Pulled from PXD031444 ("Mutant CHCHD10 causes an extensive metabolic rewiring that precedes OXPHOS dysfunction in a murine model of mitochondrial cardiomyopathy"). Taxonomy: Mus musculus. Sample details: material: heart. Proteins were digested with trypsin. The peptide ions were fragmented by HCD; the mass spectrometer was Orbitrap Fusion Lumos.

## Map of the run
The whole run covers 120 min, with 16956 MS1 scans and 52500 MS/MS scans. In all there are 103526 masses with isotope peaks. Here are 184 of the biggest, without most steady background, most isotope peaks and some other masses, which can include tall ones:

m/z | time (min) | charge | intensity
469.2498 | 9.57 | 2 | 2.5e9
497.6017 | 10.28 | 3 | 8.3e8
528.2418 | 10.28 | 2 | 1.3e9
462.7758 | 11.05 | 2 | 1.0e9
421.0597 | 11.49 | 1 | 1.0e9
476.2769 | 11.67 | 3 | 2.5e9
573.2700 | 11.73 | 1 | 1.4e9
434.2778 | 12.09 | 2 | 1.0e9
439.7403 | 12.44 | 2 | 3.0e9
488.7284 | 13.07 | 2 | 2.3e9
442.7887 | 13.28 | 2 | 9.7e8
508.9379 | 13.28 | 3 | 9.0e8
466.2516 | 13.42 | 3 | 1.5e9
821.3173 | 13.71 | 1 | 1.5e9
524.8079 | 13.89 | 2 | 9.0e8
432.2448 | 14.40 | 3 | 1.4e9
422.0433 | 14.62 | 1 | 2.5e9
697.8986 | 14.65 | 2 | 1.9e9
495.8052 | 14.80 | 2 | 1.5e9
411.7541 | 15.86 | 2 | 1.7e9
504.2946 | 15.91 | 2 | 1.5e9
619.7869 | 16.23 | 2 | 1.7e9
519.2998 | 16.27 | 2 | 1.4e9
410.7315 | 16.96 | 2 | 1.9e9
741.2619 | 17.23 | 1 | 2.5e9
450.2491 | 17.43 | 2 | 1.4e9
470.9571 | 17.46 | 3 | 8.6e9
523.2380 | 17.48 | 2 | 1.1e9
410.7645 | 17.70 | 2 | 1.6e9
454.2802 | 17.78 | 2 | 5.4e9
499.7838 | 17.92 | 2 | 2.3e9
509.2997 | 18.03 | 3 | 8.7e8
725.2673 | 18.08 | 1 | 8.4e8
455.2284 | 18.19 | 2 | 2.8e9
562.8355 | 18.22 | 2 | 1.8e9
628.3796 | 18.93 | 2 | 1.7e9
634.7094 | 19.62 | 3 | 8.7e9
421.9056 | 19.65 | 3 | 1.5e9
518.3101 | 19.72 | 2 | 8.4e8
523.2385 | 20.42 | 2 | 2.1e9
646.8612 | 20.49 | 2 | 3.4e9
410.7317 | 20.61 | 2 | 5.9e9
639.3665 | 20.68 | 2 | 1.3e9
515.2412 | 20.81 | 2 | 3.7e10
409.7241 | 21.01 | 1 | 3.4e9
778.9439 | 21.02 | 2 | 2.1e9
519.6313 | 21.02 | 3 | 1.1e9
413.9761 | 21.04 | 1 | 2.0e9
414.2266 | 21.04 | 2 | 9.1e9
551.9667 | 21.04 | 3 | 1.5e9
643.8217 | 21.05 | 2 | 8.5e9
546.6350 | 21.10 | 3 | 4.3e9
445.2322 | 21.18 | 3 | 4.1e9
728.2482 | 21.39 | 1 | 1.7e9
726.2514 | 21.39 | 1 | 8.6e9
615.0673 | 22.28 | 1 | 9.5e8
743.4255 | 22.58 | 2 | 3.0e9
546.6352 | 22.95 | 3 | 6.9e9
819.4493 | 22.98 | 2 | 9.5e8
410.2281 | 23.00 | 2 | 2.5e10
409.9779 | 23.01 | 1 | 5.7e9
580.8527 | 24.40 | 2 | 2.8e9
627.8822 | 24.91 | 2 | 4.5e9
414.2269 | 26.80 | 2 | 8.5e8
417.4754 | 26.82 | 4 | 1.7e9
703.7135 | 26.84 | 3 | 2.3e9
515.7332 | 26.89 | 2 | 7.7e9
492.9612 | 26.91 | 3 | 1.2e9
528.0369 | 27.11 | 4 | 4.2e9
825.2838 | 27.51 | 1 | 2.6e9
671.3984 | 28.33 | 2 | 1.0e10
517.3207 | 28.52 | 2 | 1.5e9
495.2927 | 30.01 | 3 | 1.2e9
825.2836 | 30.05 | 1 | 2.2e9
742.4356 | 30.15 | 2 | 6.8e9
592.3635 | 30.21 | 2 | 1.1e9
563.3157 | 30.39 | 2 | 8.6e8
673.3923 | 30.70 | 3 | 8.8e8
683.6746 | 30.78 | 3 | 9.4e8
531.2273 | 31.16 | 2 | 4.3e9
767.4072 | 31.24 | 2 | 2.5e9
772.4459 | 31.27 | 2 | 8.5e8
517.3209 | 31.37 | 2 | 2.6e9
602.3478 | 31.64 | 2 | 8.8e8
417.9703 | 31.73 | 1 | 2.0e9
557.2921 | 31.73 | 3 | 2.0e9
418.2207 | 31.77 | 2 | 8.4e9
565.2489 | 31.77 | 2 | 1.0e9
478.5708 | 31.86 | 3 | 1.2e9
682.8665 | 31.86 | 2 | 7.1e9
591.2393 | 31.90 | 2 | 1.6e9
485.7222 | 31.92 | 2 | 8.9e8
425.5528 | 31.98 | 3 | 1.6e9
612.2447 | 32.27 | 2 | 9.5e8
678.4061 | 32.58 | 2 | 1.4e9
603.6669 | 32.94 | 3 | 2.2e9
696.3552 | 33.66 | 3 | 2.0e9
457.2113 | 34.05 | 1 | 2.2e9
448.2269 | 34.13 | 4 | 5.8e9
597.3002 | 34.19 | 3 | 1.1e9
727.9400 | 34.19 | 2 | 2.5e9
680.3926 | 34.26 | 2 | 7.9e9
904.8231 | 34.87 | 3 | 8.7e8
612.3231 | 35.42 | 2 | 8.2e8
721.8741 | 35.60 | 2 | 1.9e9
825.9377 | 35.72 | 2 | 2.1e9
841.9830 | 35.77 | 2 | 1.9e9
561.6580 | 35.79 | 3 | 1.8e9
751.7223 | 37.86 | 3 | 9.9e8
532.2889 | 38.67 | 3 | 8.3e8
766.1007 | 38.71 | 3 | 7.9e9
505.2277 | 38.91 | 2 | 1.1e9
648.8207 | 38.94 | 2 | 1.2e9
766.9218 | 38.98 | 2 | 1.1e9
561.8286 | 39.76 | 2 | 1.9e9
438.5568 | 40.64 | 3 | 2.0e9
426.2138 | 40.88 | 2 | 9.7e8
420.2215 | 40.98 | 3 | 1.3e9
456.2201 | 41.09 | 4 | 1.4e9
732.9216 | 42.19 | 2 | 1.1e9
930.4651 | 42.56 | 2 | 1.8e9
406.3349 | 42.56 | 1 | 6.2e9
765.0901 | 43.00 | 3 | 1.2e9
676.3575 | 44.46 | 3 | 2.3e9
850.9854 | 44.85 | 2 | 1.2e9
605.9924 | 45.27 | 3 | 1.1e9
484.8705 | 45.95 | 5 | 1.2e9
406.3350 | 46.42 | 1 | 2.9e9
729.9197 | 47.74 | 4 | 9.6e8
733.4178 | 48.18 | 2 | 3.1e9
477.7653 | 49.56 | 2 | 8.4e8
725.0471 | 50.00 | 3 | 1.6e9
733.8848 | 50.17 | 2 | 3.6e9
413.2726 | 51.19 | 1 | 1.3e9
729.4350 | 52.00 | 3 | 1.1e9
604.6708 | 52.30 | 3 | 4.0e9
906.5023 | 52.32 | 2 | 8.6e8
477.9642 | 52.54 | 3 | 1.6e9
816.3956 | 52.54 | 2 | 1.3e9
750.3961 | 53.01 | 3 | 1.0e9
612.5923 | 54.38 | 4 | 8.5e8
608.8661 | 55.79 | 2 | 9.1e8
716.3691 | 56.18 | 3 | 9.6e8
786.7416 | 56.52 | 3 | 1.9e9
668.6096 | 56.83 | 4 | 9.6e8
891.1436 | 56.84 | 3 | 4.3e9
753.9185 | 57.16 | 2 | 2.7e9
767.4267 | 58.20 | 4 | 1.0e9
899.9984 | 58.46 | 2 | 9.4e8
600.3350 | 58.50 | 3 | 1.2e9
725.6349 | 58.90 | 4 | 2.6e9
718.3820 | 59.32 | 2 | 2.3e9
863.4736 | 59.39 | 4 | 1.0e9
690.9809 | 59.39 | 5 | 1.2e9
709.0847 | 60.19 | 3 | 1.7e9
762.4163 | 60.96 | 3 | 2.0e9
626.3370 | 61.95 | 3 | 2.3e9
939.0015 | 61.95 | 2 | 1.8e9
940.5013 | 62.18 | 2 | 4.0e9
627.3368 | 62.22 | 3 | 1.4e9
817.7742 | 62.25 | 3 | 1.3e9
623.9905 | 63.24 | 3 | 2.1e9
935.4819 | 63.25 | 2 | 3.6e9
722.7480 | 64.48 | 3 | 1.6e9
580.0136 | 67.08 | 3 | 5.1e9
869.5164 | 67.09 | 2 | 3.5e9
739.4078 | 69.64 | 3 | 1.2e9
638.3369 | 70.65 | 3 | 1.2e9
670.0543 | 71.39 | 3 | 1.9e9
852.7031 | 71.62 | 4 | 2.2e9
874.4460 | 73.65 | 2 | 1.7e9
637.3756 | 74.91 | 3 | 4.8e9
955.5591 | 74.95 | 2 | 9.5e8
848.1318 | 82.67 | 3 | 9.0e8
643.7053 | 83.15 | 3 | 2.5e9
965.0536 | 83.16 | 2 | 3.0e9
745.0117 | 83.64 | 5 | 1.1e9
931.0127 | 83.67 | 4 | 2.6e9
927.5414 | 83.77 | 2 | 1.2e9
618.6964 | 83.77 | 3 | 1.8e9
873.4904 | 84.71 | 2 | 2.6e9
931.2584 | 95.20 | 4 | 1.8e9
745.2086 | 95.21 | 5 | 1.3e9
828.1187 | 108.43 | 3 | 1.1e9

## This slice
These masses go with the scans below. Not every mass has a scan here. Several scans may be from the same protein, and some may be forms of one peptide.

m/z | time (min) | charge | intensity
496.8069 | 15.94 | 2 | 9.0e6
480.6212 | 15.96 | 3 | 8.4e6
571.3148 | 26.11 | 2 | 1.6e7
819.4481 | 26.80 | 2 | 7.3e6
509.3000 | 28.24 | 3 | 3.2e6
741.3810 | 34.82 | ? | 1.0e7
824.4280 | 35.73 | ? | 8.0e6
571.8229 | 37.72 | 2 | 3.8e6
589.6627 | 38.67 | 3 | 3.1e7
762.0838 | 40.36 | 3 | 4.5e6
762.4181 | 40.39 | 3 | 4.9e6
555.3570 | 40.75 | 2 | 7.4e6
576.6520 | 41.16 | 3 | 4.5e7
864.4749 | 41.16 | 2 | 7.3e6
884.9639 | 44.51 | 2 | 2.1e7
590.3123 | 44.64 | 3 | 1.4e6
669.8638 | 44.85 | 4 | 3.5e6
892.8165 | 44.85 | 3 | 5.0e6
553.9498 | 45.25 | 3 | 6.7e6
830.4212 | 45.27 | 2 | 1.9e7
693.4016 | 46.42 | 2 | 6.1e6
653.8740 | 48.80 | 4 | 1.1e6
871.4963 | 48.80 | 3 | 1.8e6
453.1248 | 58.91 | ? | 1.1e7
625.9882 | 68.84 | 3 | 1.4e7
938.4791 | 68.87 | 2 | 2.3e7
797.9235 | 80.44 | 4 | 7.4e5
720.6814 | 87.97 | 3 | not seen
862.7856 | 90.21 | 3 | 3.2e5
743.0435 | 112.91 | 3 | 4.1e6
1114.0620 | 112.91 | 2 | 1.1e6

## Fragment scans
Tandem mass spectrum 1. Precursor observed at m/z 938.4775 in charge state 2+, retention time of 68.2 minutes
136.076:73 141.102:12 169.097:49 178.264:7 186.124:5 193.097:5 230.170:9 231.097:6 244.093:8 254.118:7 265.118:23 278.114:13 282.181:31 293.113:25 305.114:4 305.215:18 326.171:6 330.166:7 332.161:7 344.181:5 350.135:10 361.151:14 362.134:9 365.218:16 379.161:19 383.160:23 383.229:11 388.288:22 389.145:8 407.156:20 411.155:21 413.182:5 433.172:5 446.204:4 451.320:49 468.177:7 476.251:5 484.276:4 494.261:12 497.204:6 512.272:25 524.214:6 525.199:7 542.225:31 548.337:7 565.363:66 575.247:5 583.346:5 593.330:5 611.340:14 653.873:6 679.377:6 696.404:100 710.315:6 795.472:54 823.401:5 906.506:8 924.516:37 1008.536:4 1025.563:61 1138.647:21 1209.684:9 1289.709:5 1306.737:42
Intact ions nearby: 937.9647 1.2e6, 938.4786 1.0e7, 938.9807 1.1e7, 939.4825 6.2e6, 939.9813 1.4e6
Fragment matches: 451.32 y1 +K[+304.2071] | 565.36 y2 +N | 696.40 y3 +M | 795.47 y4 +V | 924.52 y5 +E | 1025.56 y6 +T | 1138.65 y7 +L | 1209.68 y8 +A | 1306.74 y9 +P | 653.87 y9^2+ | 293.11 b2 +YE | 350.14 b3 +G | 407.16 b4 +G | 548.34 y2-17 | 679.38 y3-17 | 906.51 y5-18 | 1008.54 y6-17 | 1289.71 y9-17 | 389.15 b4-18 | 265.12 a2 | 379.16 a4 | 141.10 internal-PA-28 | 169.10 internal-PA | 231.10 internal-TE | 244.09 internal-EGG | 278.11 internal-GGY | 282.18 internal-PAL | 326.17 internal-LTE-18 | 330.17 internal-TEV | 332.16 internal-YPA | 344.18 internal-LTE | 383.23 internal-PALT | 512.27 internal-PALTE | 611.34 internal-PALTEV | 136.08 Imm-Y | 305.22 cleaved tag
Rank 1: YEGGYPALTEVMNK[+304.2071] (very strong, 99%)
Source protein: Protein NipSnap homolog 2 (Nipsnap2, O55126)

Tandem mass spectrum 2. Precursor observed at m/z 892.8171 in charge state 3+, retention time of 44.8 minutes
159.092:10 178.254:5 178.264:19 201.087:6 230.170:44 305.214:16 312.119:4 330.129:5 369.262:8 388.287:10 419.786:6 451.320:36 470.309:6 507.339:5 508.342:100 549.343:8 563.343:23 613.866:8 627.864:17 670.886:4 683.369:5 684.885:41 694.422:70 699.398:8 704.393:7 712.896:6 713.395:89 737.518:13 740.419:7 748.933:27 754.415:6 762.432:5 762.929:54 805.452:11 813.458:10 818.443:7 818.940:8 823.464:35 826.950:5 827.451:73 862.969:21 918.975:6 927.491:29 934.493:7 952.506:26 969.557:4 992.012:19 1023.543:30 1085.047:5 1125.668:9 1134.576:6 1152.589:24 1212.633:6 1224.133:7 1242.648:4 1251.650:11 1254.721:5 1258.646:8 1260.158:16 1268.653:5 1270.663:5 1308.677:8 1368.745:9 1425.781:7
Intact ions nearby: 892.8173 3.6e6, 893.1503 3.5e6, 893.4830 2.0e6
Fragment matches: 451.32 y1 +K[+304.2071] | 508.34 y2 +G | 694.42 y3 +W | 823.46 y4 +E | 952.51 y5 +E | 1023.54 y6 +A | 1152.59 y7 +E | 1251.65 y8 +V | 1308.68 y9 +G | 737.52 b1 +[+304.2071]-K[+304.2071] | 369.26 b1^2+ | 419.79 b2^2+ +T | 470.31 b3^2+ +T | 1125.67 b5 +GE | 563.34 b5^2+ | 1254.72 b6 +E | 627.86 b6^2+ | 684.89 b7^2+ +N | 1425.78 b8 +G | 713.40 b8^2+ | 762.93 b9^2+ +V | 827.45 b10^2+ +E | 862.97 b11^2+ +A | 927.49 b12^2+ +E | 992.01 b13^2+ +E | 1085.05 b14^2+ +W | 805.45 y4-18 | 934.49 y5-18 | 1134.58 y7-18 | 704.39 b8-18^2+ | 754.42 b9-17^2+ | 818.44 b10-18^2+ | 818.94 b10-17^2+ | 918.98 b12-17^2+ | 201.09 internal-EA | 312.12 internal-EAE-18 | 330.13 internal-EAE | 159.09 Imm-W | 305.21 cleaved tag
Rank 1: [+304.2071]-K[+304.2071]TTGEENGVEAEEWGK[+304.2071] (very strong, 99%)
Source protein: Dynamin-1-like protein (Dnm1l, Q8K1M6)

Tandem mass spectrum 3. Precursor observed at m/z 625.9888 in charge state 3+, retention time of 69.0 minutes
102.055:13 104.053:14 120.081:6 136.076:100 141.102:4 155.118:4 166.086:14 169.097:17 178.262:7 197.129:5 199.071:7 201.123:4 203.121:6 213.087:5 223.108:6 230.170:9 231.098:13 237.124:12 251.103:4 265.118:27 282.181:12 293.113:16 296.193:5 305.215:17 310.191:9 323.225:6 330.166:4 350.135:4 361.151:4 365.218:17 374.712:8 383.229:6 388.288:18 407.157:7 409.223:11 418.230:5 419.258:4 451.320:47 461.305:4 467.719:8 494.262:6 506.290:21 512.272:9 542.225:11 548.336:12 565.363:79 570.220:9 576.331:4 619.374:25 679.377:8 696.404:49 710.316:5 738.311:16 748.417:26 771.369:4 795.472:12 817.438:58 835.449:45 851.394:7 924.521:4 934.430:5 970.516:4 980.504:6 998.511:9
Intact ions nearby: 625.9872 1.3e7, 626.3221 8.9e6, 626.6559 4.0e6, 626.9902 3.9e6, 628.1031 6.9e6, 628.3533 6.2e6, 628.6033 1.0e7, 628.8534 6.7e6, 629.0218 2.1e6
The same neutral mass as scan 1, in a different charge state. The peaks in common include scan 1's b2, b3, b4, y1, y2, y3, y4 and y5.
Fragment matches: 451.32 y1 +K[+304.2071] | 565.36 y2 +N | 696.40 y3 +M | 795.47 y4 +V | 924.52 y5 +E | 293.11 b2 +YE | 350.14 b3 +G | 407.16 b4 +G | 570.22 b5 +Y | 738.31 b7 +PA | 851.39 b8 +L | 548.34 y2-17 | 679.38 y3-17 | 934.43 b9-18 | 265.12 a2 | 542.23 a5 | 710.32 a7 | 141.10 internal-PA-28 | 169.10 internal-PA | 213.09 internal-TE-18 | 231.10 internal-TE | 282.18 internal-PAL | 330.17 internal-TEV | 383.23 internal-PALT | 512.27 internal-PALTE | 102.06 Imm-E | 104.05 Imm-M | 136.08 Imm-Y | 305.22 cleaved tag
Rank 1: YEGGYPALTEVMNK[+304.2071] (very strong, 99%)
Source protein: Protein NipSnap homolog 2 (Nipsnap2, O55126)

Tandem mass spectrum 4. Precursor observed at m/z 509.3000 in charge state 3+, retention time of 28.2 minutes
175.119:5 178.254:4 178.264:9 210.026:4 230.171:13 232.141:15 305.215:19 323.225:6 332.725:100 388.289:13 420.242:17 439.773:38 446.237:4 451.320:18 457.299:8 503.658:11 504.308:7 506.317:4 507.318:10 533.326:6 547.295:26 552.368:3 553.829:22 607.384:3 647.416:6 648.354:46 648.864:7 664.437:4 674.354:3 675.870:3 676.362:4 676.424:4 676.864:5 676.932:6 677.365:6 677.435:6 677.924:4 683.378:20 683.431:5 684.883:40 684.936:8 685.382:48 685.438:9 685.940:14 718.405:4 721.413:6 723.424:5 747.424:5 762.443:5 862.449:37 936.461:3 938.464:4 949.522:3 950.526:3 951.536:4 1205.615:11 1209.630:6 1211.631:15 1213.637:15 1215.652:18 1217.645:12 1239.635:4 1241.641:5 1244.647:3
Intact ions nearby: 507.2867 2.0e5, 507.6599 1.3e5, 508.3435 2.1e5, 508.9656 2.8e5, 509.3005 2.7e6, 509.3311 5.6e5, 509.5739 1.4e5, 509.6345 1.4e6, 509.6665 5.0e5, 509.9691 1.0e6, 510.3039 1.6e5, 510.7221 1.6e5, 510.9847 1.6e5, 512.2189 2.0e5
Fragment matches: 451.32 y1 +K[+304.2071] | 664.44 y3 +GR | 332.73 y3^2+ | 439.77 y5^2+ +VD | 553.83 y7^2+ +LD | 420.24 b1 +[+304.2071]-D | 533.33 b2 +L | 648.35 b3 +D | 747.42 b4 +V | 862.45 b5 +D | 647.42 y3-17 | 762.44 y4-17 | 305.22 cleaved tag
Rank 1: [+304.2071]-DLDVDGRK[+304.2071] (very strong, 99%)
Source protein: Phosphatidylcholine transfer protein (Pctp, Q5SV41)

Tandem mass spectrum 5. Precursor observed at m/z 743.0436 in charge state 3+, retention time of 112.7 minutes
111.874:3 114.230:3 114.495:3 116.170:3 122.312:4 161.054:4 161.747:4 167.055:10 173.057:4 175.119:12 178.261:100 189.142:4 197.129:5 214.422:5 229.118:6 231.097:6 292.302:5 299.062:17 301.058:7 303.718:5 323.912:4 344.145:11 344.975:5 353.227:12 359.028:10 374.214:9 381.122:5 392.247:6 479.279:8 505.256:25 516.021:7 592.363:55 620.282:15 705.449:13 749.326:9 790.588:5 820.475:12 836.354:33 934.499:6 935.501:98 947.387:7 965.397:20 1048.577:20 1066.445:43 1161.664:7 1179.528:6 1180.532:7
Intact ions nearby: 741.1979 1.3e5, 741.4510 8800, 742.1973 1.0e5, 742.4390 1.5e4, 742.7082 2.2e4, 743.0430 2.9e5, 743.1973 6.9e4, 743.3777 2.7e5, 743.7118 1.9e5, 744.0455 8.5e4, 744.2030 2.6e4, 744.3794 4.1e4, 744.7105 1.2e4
Fragment matches: 175.12 y1 +R | 374.21 y3 +AQ | 505.26 y4 +M | 620.28 y5 +D | 749.33 y6 +E | 836.35 y7 +S | 965.40 y8 +E | 1066.45 y9 +T | 1179.53 y10 +L | 392.25 b1 +[+304.2071]-S | 479.28 b2 +S | 592.36 b3 +L | 705.45 b4 +L | 820.48 b5 +D | 935.50 b6 +D | 1048.58 b7 +L | 1161.66 b8 +L | 947.39 y8-18 | 229.12 internal-LD | 231.10 internal-TE | 344.15 internal-LDD | 1180.53 y10 iso1
Rank 1: [+304.2071]-SSLLDDLLTESEDMAQR (very strong, 99%)
Source protein: Dynamin-1-like protein (Dnm1l, Q8K1M6)

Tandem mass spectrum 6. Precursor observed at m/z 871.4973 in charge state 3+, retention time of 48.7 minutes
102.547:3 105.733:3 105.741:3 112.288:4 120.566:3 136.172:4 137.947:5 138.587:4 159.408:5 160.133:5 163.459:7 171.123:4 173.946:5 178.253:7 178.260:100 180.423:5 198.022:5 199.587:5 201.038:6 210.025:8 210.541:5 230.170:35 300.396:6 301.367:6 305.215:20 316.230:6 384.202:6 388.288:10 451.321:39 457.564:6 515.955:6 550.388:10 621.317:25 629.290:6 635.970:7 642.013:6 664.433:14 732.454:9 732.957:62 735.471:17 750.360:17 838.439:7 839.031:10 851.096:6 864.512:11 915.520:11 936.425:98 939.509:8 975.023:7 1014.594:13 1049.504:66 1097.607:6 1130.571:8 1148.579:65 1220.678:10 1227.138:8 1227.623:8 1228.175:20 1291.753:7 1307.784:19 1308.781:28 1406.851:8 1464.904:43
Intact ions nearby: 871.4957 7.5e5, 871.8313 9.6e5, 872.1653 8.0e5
Fragment matches: 451.32 y1 +K[+304.2071] | 550.39 y2 +V | 664.43 y3 +N | 735.47 y4 +A | 864.51 y5 +E | 1464.90 y8 +PAK[+304.2071] | 732.96 y8^2+ | 839.03 y10^2+ +LV | 1097.61 y15^2+ | 621.32 b3 +[+304.2071]-NSD | 750.36 b4 +E | 936.43 b6 +AD | 1049.50 b7 +L | 1148.58 b8 +V | 939.51 b12^2+ | 975.02 b13^2+ +A | 1130.57 b8-18 | 1227.62 b9-18 | 915.52 internal-PAK[+304.2071]EAN | 305.22 cleaved tag
Rank 1: [+304.2071]-NSDEADLVPAK[+304.2071]EANVK[+304.2071] (very strong, 99%)
Source protein: Chromobox protein homolog 1 (Cbx1, P83917)

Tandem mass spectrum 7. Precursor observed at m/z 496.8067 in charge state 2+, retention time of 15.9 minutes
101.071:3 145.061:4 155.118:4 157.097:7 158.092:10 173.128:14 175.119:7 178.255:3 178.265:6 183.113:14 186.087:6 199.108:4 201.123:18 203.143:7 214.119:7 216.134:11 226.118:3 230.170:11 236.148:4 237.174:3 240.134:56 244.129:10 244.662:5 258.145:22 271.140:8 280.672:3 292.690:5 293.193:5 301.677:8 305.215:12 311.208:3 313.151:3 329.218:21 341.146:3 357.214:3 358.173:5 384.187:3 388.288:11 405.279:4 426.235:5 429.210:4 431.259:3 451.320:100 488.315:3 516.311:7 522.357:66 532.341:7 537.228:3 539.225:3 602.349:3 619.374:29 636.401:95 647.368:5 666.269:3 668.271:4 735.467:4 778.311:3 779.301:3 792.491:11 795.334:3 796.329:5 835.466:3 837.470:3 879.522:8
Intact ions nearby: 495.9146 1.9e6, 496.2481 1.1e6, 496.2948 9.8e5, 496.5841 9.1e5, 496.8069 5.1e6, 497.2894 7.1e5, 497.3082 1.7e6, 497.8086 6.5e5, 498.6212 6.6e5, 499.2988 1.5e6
Fragment matches: 451.32 y1 +K[+304.2071] | 522.36 y2 +A | 636.40 y3 +N | 735.47 y4 +V | 792.49 y5 +G | 879.52 y6 +S | 201.12 b2 +IS | 258.15 b3 +G | 357.21 b4 +V | 619.37 y3-17 | 431.26 y6-18^2+ | 183.11 b2-18 | 240.13 b3-18 | 173.13 a2 | 329.22 a4 | 145.06 internal-SG | 157.10 internal-GV | 158.09 internal-NA-28 | 186.09 internal-NA | 214.12 internal-VN | 226.12 internal-SGV-18 | 244.13 internal-SGV | 271.14 internal-GVN | 358.17 internal-SGVN | 305.22 cleaved tag
Rank 1: ISGVNAK[+304.2071] (very strong, 99%)
Source protein: EH domain-containing protein 4 (Ehd4, Q9EQP2)

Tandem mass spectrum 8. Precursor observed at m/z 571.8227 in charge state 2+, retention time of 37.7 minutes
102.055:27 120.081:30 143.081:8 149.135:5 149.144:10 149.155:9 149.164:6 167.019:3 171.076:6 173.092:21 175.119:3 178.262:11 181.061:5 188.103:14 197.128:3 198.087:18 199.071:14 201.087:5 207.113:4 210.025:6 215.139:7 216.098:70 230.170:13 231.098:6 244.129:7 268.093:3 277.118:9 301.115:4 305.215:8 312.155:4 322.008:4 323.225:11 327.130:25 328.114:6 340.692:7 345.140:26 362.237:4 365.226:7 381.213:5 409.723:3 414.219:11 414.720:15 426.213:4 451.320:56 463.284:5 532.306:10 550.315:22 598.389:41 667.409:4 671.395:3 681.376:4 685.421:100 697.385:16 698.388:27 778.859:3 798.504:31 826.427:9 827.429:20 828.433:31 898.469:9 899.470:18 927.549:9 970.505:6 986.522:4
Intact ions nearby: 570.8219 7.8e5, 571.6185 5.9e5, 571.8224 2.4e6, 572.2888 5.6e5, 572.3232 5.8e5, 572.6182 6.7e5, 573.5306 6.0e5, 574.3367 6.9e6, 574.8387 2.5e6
Fragment matches: 451.32 y1 +K[+304.2071] | 685.42 y3 +FS | 798.50 y4 +L | 345.14 b3 +[+42.0106]-NST | 667.41 y3-18 | 327.13 b3-18 | 328.11 b3-17 | 216.10 a2 | 120.08 Imm-F | 305.22 cleaved tag
Rank 1: [+42.0106]-NSTLFSK[+304.2071] (moderate, 70%); [+42.0106]-NSTLSFK[+304.2071] (very weak, 10%)
These differ by one swap of neighbours.
Source protein: Neuropeptide Y receptor type 1 (Npy1r, Q04573), if the peptide is right

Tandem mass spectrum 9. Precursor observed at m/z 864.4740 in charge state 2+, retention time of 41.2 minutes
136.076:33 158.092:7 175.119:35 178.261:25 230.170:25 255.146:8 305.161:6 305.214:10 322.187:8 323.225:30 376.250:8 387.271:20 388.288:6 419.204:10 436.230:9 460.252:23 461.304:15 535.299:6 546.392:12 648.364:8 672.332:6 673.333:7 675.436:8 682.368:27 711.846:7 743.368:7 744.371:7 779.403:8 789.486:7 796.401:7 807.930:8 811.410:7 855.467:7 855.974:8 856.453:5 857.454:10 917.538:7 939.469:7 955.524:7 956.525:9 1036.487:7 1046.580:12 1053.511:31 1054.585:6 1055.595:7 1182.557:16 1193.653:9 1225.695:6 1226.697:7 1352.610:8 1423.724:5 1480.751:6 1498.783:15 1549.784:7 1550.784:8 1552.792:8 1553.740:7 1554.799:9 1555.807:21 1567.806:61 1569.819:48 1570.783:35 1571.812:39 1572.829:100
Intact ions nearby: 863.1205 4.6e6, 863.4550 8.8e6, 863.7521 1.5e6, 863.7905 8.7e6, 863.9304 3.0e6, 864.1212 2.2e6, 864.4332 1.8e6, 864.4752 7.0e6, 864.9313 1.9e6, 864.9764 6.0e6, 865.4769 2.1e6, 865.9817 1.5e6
Fragment matches: 175.12 y1 +R | 322.19 y2 +F | 436.23 y3 +N | 535.30 y4 +V | 682.37 y5 +F | 811.41 y6 +E | 939.47 y7 +Q | 1053.51 y8 +N | 1182.56 y9 +E | 807.93 y10^2+ +K[+304.2071] | 546.39 b2 +LK[+304.2071] | 675.44 b3 +E | 789.49 b4 +N | 917.54 b5 +Q | 1046.58 b6 +E | 1193.65 b7 +F | 158.09 y1-17 | 305.16 y2-17 | 419.20 y3-17 | 1036.49 y8-17 | 855.47 prec-18^2+ | 305.21 cleaved tag | 855.97 prec-18^2+ iso1
Rank 1: LK[+304.2071]ENQEFVNFR (very strong, 99%)
Source protein: Protein NipSnap homolog 2 (Nipsnap2, O55126)

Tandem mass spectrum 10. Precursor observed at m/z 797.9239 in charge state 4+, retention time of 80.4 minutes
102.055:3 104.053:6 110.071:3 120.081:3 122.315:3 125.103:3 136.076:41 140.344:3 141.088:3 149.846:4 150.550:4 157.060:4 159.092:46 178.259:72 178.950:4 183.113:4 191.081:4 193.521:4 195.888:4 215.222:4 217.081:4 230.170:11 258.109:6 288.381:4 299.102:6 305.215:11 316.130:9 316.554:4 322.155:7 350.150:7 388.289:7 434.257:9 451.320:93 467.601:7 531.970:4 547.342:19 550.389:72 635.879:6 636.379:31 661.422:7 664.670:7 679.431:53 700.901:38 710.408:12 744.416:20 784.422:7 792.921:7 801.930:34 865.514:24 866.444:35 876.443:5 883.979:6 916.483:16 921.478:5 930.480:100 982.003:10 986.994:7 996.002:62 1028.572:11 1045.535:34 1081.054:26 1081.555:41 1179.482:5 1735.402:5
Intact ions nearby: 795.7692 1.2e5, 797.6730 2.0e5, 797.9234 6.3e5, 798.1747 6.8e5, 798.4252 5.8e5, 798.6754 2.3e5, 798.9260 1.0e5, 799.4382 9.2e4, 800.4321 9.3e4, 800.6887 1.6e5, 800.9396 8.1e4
Fragment matches: 451.32 y1 +K[+304.2071] | 550.39 y2 +V | 679.43 y3 +E | 865.51 y4 +W | 1028.57 y5 +Y | 434.26 b1 +[+304.2071]-E | 547.34 b2 +L | 710.41 b3 +Y | 636.38 b5^2+ +EK[+304.2071] | 700.90 b6^2+ +E | 744.42 b7^2+ +S | 801.93 b8^2+ +D | 866.44 b9^2+ +E | 930.48 b10^2+ +Q | 996.00 b11^2+ +M | 1045.54 b12^2+ +V | 1081.05 b13^2+ +A | 661.42 y3-18 | 792.92 b8-18^2+ | 921.48 b10-18^2+ | 986.99 b11-18^2+ | 217.08 internal-ES | 258.11 internal-EQ | 316.13 internal-WE | 322.16 internal-YW-28 | 350.15 internal-YW | 102.06 Imm-E | 104.05 Imm-M | 136.08 Imm-Y | 159.09 Imm-W | 305.22 cleaved tag | 1081.56 b13^2+ iso1
Rank 1: [+304.2071]-ELYEK[+304.2071]ESDEQMVAYWEVK[+304.2071] (very strong, 99%)
Source protein: Phosphatidylcholine transfer protein (Pctp, Q5SV41)

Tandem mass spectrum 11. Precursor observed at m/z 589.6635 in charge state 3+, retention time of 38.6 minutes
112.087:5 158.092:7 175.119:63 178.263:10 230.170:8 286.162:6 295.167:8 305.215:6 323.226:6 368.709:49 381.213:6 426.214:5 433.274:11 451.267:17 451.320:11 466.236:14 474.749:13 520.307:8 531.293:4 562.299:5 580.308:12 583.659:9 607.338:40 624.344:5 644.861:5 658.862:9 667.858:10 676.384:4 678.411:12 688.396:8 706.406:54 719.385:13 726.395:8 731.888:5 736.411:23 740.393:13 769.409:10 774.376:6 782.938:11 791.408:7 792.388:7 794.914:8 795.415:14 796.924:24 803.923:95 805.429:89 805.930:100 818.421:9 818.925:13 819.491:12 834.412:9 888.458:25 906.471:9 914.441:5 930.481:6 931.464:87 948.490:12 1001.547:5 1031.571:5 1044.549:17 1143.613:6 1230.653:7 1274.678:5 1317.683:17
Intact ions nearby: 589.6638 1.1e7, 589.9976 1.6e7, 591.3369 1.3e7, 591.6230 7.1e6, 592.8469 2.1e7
Fragment matches: 175.12 y1 +R | 451.27 y3 +YL | 580.31 y4 +E | 736.41 y5 +R | 368.71 y5^2+ | 948.49 y7 +PD | 474.75 y7^2+ | 531.29 y8^2+ +I | 624.34 y10^2+ +SV | 667.86 y11^2+ +S | 433.27 b1 +[+304.2071]-Q | 520.31 b2 +S | 607.34 b3 +S | 706.41 b4 +V | 819.49 b5 +I | 1031.57 b7 +PD | 658.86 b9^2+ +RE | 740.39 b10^2+ +Y | 158.09 y1-17 | 562.30 y4-18 | 719.39 y5-17 | 834.41 y6-17 | 930.48 y7-18 | 931.46 y7-17 | 466.24 y7-17^2+ | 1044.55 y8-17 | 1143.61 y9-17 | 1230.65 y10-17 | 1317.68 y11-17 | 688.40 b4-18 | 678.41 a4 | 583.66 prec-18^3+ | 774.38 internal-PDREYL | 112.09 Imm-R-17 | 305.22 cleaved tag
Rank 1: [+304.2071]-QSSVIPDREYLR (very strong, 99%)
Source protein: Pyridoxine-5'-phosphate oxidase (Pnpo, Q91XF0)

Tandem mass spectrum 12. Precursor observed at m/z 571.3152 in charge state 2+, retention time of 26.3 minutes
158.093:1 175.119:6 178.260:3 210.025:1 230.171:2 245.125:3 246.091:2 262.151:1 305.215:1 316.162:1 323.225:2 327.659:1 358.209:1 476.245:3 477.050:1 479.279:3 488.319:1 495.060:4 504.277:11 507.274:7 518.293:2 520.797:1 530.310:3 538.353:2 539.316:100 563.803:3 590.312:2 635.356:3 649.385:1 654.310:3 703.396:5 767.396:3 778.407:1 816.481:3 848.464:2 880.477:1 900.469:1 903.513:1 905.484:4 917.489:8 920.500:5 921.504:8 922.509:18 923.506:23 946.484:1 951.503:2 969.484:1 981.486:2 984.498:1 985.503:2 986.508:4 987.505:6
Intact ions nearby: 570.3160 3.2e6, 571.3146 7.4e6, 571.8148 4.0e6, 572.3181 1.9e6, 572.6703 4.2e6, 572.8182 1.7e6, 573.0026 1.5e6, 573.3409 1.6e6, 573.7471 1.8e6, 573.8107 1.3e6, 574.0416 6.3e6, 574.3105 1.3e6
Fragment matches: 175.12 y1 +R | 262.15 y2 +S | 488.32 y4 +LL | 635.36 y5 +M[+15.9949] | 507.27 b2 +[+304.2071]-SD | 654.31 b3 +M[+15.9949] | 767.40 b4 +L | 880.48 b5 +L | 158.09 y1-17 | 245.13 y2-17 | 358.21 y3-17 | 590.31 b3-64 | 703.40 b4-64 | 816.48 b5-64 | 903.51 b6-64 | 479.28 a2 | 539.32 prec-64^2+ | 305.22 cleaved tag
Rank 1: [+304.2071]-SDM[+15.9949]LLSR (strong, 90%)
Source protein: Protein NipSnap homolog 2 (Nipsnap2, O55126)

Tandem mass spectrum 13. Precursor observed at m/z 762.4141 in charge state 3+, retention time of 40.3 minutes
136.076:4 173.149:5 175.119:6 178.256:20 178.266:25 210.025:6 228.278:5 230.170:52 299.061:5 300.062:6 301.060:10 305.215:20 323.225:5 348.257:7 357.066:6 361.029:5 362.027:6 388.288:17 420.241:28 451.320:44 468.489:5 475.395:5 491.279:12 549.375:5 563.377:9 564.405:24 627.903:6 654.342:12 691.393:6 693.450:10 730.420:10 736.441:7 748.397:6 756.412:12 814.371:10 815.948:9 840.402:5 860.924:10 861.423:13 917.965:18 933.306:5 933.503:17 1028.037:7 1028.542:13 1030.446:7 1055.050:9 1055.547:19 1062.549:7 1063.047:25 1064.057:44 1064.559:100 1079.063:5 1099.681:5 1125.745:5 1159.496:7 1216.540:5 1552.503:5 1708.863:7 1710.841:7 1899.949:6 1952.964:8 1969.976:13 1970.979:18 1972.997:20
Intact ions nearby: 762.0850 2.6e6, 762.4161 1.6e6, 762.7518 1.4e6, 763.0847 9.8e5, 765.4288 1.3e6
Fragment matches: 451.32 y1 +K[+304.2071] | 564.41 y2 +L | 693.45 y3 +E | 1125.75 y4 +K[+304.2071] | 563.38 y4^2+ | 627.90 y5^2+ +E | 815.95 y8^2+ +C[+57.0215]SE | 420.24 b1 +[+304.2071]-D | 491.28 b2 +A | 654.34 b3 +Y | 814.37 b4 +C[+57.0215] | 1030.45 b6 +SE | 1159.50 b7 +E | 860.92 b9^2+ +K[+304.2071]E | 756.41 prec-17^3+ | 691.39 internal-EEK[+304.2071] | 136.08 Imm-Y | 305.22 cleaved tag | 861.42 b9^2+ iso1
Rank 1: [+304.2071]-DAYC[+57.0215]SEEK[+304.2071]ELK[+304.2071] picked at isotope +1 (very strong, 99%)
Source protein: Microtubule-associated protein 1B (Map1b, P14873)

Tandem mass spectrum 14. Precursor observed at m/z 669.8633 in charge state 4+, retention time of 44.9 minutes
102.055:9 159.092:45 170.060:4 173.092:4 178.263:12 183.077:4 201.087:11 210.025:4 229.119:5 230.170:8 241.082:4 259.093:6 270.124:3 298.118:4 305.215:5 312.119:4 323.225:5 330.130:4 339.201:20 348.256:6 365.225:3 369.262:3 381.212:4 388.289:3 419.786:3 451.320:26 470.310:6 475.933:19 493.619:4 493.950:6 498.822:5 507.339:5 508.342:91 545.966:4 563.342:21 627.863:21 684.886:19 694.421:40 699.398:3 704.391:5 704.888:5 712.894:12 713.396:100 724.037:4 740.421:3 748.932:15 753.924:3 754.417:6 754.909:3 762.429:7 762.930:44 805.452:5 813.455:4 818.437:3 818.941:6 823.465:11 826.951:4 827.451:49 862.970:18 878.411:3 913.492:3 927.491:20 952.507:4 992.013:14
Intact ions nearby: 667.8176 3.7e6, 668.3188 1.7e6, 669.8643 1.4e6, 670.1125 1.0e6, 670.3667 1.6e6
The same neutral mass as scan 2, in a different charge state and at about the same time. The peaks in common include that scan's b11^2+, b12^2+, b13^2+, y1, y2, y3, y4 and y5.
Fragment matches: 451.32 y1 +K[+304.2071] | 508.34 y2 +G | 694.42 y3 +W | 823.47 y4 +E | 952.51 y5 +E | 369.26 b1^2+ +[+304.2071]-K[+304.2071] | 419.79 b2^2+ +T | 470.31 b3^2+ +T | 498.82 b4^2+ +G | 563.34 b5^2+ +E | 627.86 b6^2+ +E | 684.89 b7^2+ +N | 713.40 b8^2+ +G | 762.93 b9^2+ +V | 827.45 b10^2+ +E | 862.97 b11^2+ +A | 927.49 b12^2+ +E | 992.01 b13^2+ +E | 339.20 y3-17^2+ | 805.45 y4-18 | 704.39 b8-18^2+ | 704.89 b8-17^2+ | 753.92 b9-18^2+ | 754.42 b9-17^2+ | 818.94 b10-17^2+ | 173.09 internal-EA-28 | 183.08 internal-EA-18 | 201.09 internal-EA | 229.12 internal-VE | 241.08 internal-EE-18 | 259.09 internal-EE | 312.12 internal-EAE-18 | 330.13 internal-EAE | 102.06 Imm-E | 159.09 Imm-W | 305.22 cleaved tag
Rank 1: [+304.2071]-K[+304.2071]TTGEENGVEAEEWGK[+304.2071] (very strong, 99%)
Source protein: Dynamin-1-like protein (Dnm1l, Q8K1M6)

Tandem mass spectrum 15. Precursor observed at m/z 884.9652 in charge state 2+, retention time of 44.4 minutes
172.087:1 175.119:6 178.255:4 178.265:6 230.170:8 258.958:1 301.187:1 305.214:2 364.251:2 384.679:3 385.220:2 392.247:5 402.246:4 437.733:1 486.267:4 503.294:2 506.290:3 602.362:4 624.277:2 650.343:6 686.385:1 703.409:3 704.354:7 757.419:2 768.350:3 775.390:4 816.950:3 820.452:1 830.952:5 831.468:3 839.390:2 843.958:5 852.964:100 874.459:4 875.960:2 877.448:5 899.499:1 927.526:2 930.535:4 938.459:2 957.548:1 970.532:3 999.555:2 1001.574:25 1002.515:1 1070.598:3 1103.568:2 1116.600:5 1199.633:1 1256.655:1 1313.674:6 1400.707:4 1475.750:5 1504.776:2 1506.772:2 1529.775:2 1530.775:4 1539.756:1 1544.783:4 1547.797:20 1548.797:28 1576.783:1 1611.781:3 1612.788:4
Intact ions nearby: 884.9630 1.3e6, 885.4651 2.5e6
Fragment matches: 175.12 y1 +R | 402.25 y4 +GGL | 503.29 y5 +T | 602.36 y6 +V | 703.41 y7 +T | 831.47 y8 +Q | 930.54 y9 +V | 1001.57 y10 +A | 1116.60 y11 +D | 392.25 b1 +[+304.2071]-S | 506.29 b3 +GG | 768.35 b5 +M[+15.9949]D | 839.39 b6 +A | 938.46 b7 +V | 385.22 y4-17 | 486.27 y5-17 | 686.39 y7-17 | 1199.63 y12-64 | 1256.66 y13-64 | 1313.67 y14-64 | 704.35 b5-64 | 775.39 b6-64 | 874.46 b7-64 | 1002.52 b8-64 | 1103.57 b9-64 | 1576.78 b14-18 | 364.25 a1 | 852.96 prec-64^2+ | 875.96 prec-18^2+ | 305.21 cleaved tag
Rank 1: [+304.2071]-SGGM[+15.9949]DAVQTVTGGLR (very strong, 99%)
Source protein: EH domain-containing protein 4 (Ehd4, Q9EQP2)

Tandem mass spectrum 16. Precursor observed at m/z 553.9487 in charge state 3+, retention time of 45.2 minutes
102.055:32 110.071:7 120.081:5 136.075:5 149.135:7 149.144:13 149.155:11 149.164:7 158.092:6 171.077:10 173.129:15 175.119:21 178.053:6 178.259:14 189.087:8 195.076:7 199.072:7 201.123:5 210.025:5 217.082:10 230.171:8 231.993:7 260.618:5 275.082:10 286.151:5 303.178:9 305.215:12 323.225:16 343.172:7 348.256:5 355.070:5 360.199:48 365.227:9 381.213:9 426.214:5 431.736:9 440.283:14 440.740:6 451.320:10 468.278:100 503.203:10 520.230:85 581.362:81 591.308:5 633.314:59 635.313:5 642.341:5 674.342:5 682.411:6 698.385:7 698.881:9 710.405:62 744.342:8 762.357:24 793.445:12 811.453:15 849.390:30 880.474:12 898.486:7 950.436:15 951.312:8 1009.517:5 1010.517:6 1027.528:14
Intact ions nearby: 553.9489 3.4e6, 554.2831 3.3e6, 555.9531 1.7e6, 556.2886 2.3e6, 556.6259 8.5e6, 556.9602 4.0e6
Fragment matches: 175.12 y1 +R | 303.18 y3 +GA | 360.20 y4 +G | 520.23 y5 +C[+57.0215] | 260.62 y5^2+ | 633.31 y6 +L | 762.36 y7 +E | 849.39 y8 +S | 950.44 y9 +T | 468.28 b1 +[+304.2071]-Y | 581.36 b2 +I | 710.41 b3 +E | 811.45 b4 +T | 898.49 b5 +S | 1027.53 b6 +E | 158.09 y1-17 | 286.15 y3-17 | 343.17 y4-17 | 503.20 y5-17 | 744.34 y7-18 | 793.45 b4-18 | 880.47 b5-18 | 1009.52 b6-18 | 440.28 a1 | 682.41 a3 | 171.08 internal-TS-18 | 189.09 internal-TS | 199.07 internal-SE-18 | 217.08 internal-SE | 275.08 internal-C[+57.0215]GG | 102.06 Imm-E | 136.08 Imm-Y | 305.22 cleaved tag | 1010.52 b6-18 iso1
Rank 1: [+304.2071]-YIETSELC[+57.0215]GGAR (very strong, 99%)
Source protein: Dynamin-1-like protein (Dnm1l, Q8K1M6)

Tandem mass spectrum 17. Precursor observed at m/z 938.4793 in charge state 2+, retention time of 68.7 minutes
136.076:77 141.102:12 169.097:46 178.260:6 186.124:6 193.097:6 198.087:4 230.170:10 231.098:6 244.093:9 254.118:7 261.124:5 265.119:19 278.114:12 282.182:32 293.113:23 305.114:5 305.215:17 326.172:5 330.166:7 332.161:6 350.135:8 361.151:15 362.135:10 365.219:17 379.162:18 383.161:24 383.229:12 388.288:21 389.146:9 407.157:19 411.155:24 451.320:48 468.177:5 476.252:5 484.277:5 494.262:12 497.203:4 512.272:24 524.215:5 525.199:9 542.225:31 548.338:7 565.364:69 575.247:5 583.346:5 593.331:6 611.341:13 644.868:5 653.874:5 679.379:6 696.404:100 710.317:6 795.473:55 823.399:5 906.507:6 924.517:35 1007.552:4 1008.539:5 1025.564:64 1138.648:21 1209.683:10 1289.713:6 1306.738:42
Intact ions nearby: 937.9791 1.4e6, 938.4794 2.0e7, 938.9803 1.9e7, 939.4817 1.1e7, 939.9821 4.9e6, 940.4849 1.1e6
The same neutral mass as scan 3, at another charge and at about the same time. The peaks in common include that scan's b2, b3, b4, y1, y2, y3, y4 and y5.
Fragment matches: 451.32 y1 +K[+304.2071] | 565.36 y2 +N | 696.40 y3 +M | 795.47 y4 +V | 924.52 y5 +E | 1025.56 y6 +T | 1138.65 y7 +L | 1209.68 y8 +A | 1306.74 y9 +P | 653.87 y9^2+ | 293.11 b2 +YE | 350.14 b3 +G | 407.16 b4 +G | 548.34 y2-17 | 679.38 y3-17 | 906.51 y5-18 | 1007.55 y6-18 | 1008.54 y6-17 | 1289.71 y9-17 | 644.87 y9-18^2+ | 389.15 b4-18 | 265.12 a2 | 379.16 a4 | 141.10 internal-PA-28 | 169.10 internal-PA | 231.10 internal-TE | 244.09 internal-EGG | 261.12 internal-YP | 278.11 internal-GGY | 282.18 internal-PAL | 330.17 internal-TEV | 332.16 internal-YPA | 383.23 internal-PALT | 512.27 internal-PALTE | 611.34 internal-PALTEV | 136.08 Imm-Y | 305.22 cleaved tag
Rank 1: YEGGYPALTEVMNK[+304.2071] (very strong, 99%)
Source protein: Protein NipSnap homolog 2 (Nipsnap2, O55126)

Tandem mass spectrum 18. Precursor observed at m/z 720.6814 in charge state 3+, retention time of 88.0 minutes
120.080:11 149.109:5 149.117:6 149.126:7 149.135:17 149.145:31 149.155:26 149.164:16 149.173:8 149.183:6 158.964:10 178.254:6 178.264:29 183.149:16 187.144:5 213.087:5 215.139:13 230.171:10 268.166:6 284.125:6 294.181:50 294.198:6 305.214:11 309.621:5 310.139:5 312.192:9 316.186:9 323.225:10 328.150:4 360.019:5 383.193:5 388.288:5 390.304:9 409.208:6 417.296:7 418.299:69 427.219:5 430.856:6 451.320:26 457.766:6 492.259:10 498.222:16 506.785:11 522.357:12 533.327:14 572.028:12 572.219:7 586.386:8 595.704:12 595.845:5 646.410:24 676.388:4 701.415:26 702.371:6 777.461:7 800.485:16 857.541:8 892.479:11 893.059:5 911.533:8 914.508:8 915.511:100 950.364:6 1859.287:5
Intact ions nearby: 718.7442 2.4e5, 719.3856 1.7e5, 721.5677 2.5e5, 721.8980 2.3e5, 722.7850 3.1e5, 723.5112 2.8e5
Fragment matches: 492.26 y4 | 418.30 b1 +[+304.2071]-L | 533.33 b2 +D | 646.41 b3 +L | 892.48 b5 +MD | 390.30 a1 | 305.21 cleaved tag
Rank 1: [+304.2071]-LDLMDAGTDAM[+15.9949]DVLM[+15.9949]GR (strong, 90%)
Source protein: Dynamin-1-like protein (Dnm1l, Q8K1M6)

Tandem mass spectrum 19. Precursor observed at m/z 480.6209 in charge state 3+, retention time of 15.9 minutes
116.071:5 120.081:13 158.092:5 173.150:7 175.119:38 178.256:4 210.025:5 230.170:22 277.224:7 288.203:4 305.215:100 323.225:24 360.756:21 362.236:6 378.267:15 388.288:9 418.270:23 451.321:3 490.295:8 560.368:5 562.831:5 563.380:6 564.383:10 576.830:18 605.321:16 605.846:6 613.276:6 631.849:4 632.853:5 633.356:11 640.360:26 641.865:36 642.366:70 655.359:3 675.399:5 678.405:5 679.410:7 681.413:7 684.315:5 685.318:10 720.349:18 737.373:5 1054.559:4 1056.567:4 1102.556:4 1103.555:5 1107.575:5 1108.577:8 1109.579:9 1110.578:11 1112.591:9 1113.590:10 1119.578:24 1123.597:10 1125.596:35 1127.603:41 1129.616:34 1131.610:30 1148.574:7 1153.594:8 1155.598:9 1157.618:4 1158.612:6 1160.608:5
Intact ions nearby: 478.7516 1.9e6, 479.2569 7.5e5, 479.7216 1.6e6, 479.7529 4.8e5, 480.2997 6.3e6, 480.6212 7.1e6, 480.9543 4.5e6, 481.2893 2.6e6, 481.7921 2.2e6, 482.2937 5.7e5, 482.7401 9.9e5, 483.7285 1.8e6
Fragment matches: 175.12 y1 +R | 288.20 y2 +I | 360.76 y3^2+ +K[+304.2071] | 418.27 y4^2+ +D | 362.24 b1 +[+304.2071]-G | 490.30 b2 +Q | 605.32 b3 +D | 720.35 b4 +D | 576.83 b5^2+ +K[+304.2071] | 158.09 y1-17 | 305.22 cleaved tag
Rank 1: [+304.2071]-GQDDK[+304.2071]IR (very strong, 99%)
Source protein: EH domain-containing protein 4 (Ehd4, Q9EQP2)

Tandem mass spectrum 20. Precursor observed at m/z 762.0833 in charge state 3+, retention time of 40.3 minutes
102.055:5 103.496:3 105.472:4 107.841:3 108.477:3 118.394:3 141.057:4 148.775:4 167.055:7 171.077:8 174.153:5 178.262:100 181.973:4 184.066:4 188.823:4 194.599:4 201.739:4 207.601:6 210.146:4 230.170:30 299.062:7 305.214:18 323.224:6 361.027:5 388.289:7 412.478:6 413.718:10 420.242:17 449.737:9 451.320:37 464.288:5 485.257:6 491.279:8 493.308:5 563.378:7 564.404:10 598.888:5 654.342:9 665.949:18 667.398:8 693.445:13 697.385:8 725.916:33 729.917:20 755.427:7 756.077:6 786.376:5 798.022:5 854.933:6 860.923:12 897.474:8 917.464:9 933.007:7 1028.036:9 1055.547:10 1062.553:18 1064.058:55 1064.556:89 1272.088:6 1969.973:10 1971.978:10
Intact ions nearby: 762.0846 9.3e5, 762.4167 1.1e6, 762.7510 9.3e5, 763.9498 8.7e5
Fragment matches: 451.32 y1 +K[+304.2071] | 564.40 y2 +L | 693.45 y3 +E | 563.38 y4^2+ +K[+304.2071] | 933.01 y10^2+ | 420.24 b1 +[+304.2071]-D | 491.28 b2 +A | 654.34 b3 +Y | 860.92 b9^2+ | 917.46 b10^2+ +L | 756.08 prec-18^3+ | 102.06 Imm-E | 305.21 cleaved tag
Rank 1: [+304.2071]-DAYC[+57.0215]SEEK[+304.2071]ELK[+304.2071] (very strong, 99%)
Source protein: Microtubule-associated protein 1B (Map1b, P14873)

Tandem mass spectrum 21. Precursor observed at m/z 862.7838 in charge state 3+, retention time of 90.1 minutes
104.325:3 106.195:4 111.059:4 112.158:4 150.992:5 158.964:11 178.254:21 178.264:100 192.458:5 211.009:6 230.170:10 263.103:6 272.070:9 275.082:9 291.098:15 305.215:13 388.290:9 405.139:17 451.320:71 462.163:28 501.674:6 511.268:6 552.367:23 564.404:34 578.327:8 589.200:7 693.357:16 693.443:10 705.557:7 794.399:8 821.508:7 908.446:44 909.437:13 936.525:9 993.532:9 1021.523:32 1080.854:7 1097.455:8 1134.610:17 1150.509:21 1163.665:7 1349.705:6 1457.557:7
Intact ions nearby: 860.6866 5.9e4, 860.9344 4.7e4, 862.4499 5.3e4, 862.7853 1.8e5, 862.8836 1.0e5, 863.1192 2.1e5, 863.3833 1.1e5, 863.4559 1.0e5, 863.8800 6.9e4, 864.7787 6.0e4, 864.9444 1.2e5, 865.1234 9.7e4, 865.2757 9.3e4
Fragment matches: 451.32 y1 +K[+304.2071] | 564.40 y2 +L | 693.44 y3 +E | 821.51 y4 +Q | 936.53 y5 +D | 1163.67 y7 +NL | 578.33 b2 +[+304.2071]-SW | 693.36 b3 +D | 794.40 b4 +T | 908.45 b5 +N | 1021.52 b6 +L | 1134.61 b7 +I | 993.53 a6 | 305.22 cleaved tag
Rank 1: [+304.2071]-SWDTNLIEC[+57.0215]NLDQELK[+304.2071] (very strong, 99%)
Source protein: Microtubule-associated protein 1B (Map1b, P14873)

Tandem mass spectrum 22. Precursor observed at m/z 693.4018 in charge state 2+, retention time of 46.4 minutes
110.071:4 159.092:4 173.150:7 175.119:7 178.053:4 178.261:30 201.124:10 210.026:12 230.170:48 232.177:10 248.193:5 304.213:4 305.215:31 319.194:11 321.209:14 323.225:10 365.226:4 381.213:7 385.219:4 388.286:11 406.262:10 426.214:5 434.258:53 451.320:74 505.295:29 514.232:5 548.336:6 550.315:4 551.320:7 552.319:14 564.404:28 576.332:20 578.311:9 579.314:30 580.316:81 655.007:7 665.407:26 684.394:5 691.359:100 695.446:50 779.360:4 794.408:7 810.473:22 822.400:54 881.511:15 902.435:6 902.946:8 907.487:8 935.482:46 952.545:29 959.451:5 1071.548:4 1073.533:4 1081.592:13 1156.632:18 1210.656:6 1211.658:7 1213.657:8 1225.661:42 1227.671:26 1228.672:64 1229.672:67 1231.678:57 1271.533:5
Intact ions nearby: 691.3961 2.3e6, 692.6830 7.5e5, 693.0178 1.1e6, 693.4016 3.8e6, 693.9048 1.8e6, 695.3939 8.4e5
Fragment matches: 451.32 y1 +K[+304.2071] | 564.40 y2 +L | 695.45 y3 +M | 810.47 y4 +D | 881.51 y5 +A | 952.55 y6 +A | 434.26 b1 +[+304.2071]-E | 505.30 b2 +A | 576.33 b3 +A | 691.36 b4 +D | 822.40 b5 +M | 935.48 b6 +L | 406.26 a1 | 548.34 a3 | 794.41 a5 | 907.49 a6 | 684.39 prec-18^2+ | 305.22 cleaved tag
Rank 1: [+304.2071]-EAADMLK[+304.2071] (very strong, 99%)
Source protein: Dynamin-1-like protein (Dnm1l, Q8K1M6)

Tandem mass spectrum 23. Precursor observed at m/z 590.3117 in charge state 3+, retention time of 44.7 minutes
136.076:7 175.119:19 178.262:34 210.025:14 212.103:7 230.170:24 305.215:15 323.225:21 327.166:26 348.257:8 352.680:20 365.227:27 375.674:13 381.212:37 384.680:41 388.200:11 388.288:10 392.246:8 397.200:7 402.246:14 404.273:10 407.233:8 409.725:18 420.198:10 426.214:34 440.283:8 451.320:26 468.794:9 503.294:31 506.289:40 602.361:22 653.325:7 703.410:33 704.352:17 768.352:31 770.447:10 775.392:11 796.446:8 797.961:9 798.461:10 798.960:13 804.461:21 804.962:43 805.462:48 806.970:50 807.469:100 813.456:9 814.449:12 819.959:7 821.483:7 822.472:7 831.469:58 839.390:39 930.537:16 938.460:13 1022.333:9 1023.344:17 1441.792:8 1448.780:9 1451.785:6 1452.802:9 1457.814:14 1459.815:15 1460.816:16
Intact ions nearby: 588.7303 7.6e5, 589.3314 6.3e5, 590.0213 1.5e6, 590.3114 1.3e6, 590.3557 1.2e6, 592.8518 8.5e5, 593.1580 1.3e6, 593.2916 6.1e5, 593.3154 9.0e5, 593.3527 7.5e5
The same neutral mass as scan 15, in a different charge state and at about the same time. The peaks in common include scan 15's b7, y1, y4, y5, y6, y7, y8 and y9.
Fragment matches: 175.12 y1 +R | 402.25 y4 +GGL | 503.29 y5 +T | 602.36 y6 +V | 703.41 y7 +T | 831.47 y8 +Q | 930.54 y9 +V | 392.25 b1 +[+304.2071]-S | 506.29 b3 +GG | 653.33 b4 +M[+15.9949] | 768.35 b5 +D | 839.39 b6 +A | 938.46 b7 +V | 813.46 y8-18 | 814.45 y8-17 | 407.23 y8-18^2+ | 704.35 b5-64 | 775.39 b6-64 | 305.22 cleaved tag
Rank 1: [+304.2071]-SGGM[+15.9949]DAVQTVTGGLR (very strong, 99%)
Source protein: EH domain-containing protein 4 (Ehd4, Q9EQP2)

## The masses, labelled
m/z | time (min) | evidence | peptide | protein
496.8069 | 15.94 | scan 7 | ISGVNAK[+304.2071] | Ehd4
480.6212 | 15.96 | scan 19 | [+304.2071]-GQDDK[+304.2071]IR | Ehd4
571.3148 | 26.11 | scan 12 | [+304.2071]-SDM[+15.9949]LLSR | Nipsnap2
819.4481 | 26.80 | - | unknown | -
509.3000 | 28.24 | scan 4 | [+304.2071]-DLDVDGRK[+304.2071] | Pctp
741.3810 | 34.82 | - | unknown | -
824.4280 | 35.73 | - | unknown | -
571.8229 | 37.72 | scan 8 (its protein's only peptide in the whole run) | [+42.0106]-NSTLFSK[+304.2071] (uncertain) | Npy1r, if the peptide is right (rests on one peptide)
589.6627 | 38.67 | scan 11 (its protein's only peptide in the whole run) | [+304.2071]-QSSVIPDREYLR | Pnpo (rests on one peptide)
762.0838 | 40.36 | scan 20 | [+304.2071]-DAYC[+57.0215]SEEK[+304.2071]ELK[+304.2071] | Map1b
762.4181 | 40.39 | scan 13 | [+304.2071]-DAYC[+57.0215]SEEK[+304.2071]ELK[+304.2071] picked at isotope +1 | Map1b
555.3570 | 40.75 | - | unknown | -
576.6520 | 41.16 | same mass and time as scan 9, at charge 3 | LK[+304.2071]ENQEFVNFR | Nipsnap2
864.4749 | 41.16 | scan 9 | LK[+304.2071]ENQEFVNFR | Nipsnap2
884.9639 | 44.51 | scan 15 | [+304.2071]-SGGM[+15.9949]DAVQTVTGGLR | Ehd4
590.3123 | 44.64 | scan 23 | [+304.2071]-SGGM[+15.9949]DAVQTVTGGLR | Ehd4
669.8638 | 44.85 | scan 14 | [+304.2071]-K[+304.2071]TTGEENGVEAEEWGK[+304.2071] | Dnm1l
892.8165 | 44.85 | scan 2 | [+304.2071]-K[+304.2071]TTGEENGVEAEEWGK[+304.2071] | Dnm1l
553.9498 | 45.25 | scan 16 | [+304.2071]-YIETSELC[+57.0215]GGAR | Dnm1l
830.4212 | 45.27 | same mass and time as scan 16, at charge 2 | [+304.2071]-YIETSELC[+57.0215]GGAR | Dnm1l
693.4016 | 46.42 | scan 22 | [+304.2071]-EAADMLK[+304.2071] | Dnm1l
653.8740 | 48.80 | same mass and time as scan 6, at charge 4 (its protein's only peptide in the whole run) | [+304.2071]-NSDEADLVPAK[+304.2071]EANVK[+304.2071] | Cbx1 (rests on one peptide)
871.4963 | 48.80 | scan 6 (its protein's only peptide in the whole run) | [+304.2071]-NSDEADLVPAK[+304.2071]EANVK[+304.2071] | Cbx1 (rests on one peptide)
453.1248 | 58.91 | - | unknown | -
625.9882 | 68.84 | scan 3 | YEGGYPALTEVMNK[+304.2071] | Nipsnap2
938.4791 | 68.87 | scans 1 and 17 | YEGGYPALTEVMNK[+304.2071] | Nipsnap2
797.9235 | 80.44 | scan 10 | [+304.2071]-ELYEK[+304.2071]ESDEQMVAYWEVK[+304.2071] | Pctp
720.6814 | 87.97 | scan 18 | [+304.2071]-LDLMDAGTDAM[+15.9949]DVLM[+15.9949]GR | Dnm1l
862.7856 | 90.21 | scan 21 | [+304.2071]-SWDTNLIEC[+57.0215]NLDQELK[+304.2071] | Map1b
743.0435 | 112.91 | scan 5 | [+304.2071]-SSLLDDLLTESEDMAQR | Dnm1l
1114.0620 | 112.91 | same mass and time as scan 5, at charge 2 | [+304.2071]-SSLLDDLLTESEDMAQR | Dnm1l

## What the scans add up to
- Scans 1, 3, 9, 12 and 17: 3 peptides of Protein NipSnap homolog 2 (Nipsnap2, O55126). These scans cover residues 125-149 and 153-159 of its 281 residues.
- Scans 2, 5, 14, 16, 18 and 22: 5 peptides of Dynamin-1-like protein (Dnm1l, Q8K1M6). These scans cover residues 77-92, 217-233, 354-365, 693-709 and 712-718 of its 736 residues.
- Scans 4 and 10: 2 peptides of Phosphatidylcholine transfer protein (Pctp, Q5SV41). These scans cover residues 87-104 and 122-129 of its 214 residues.
- Scans 7, 15, 19 and 23: 3 peptides of EH domain-containing protein 4 (Ehd4, Q9EQP2). These scans cover residues 15-29, 212-218 and 465-471 of its 541 residues.
- Scans 13, 20 and 21: 2 peptides of Microtubule-associated protein 1B (Map1b, P14873). These scans cover residues 65-80 and 1221-1231 of its 2464 residues.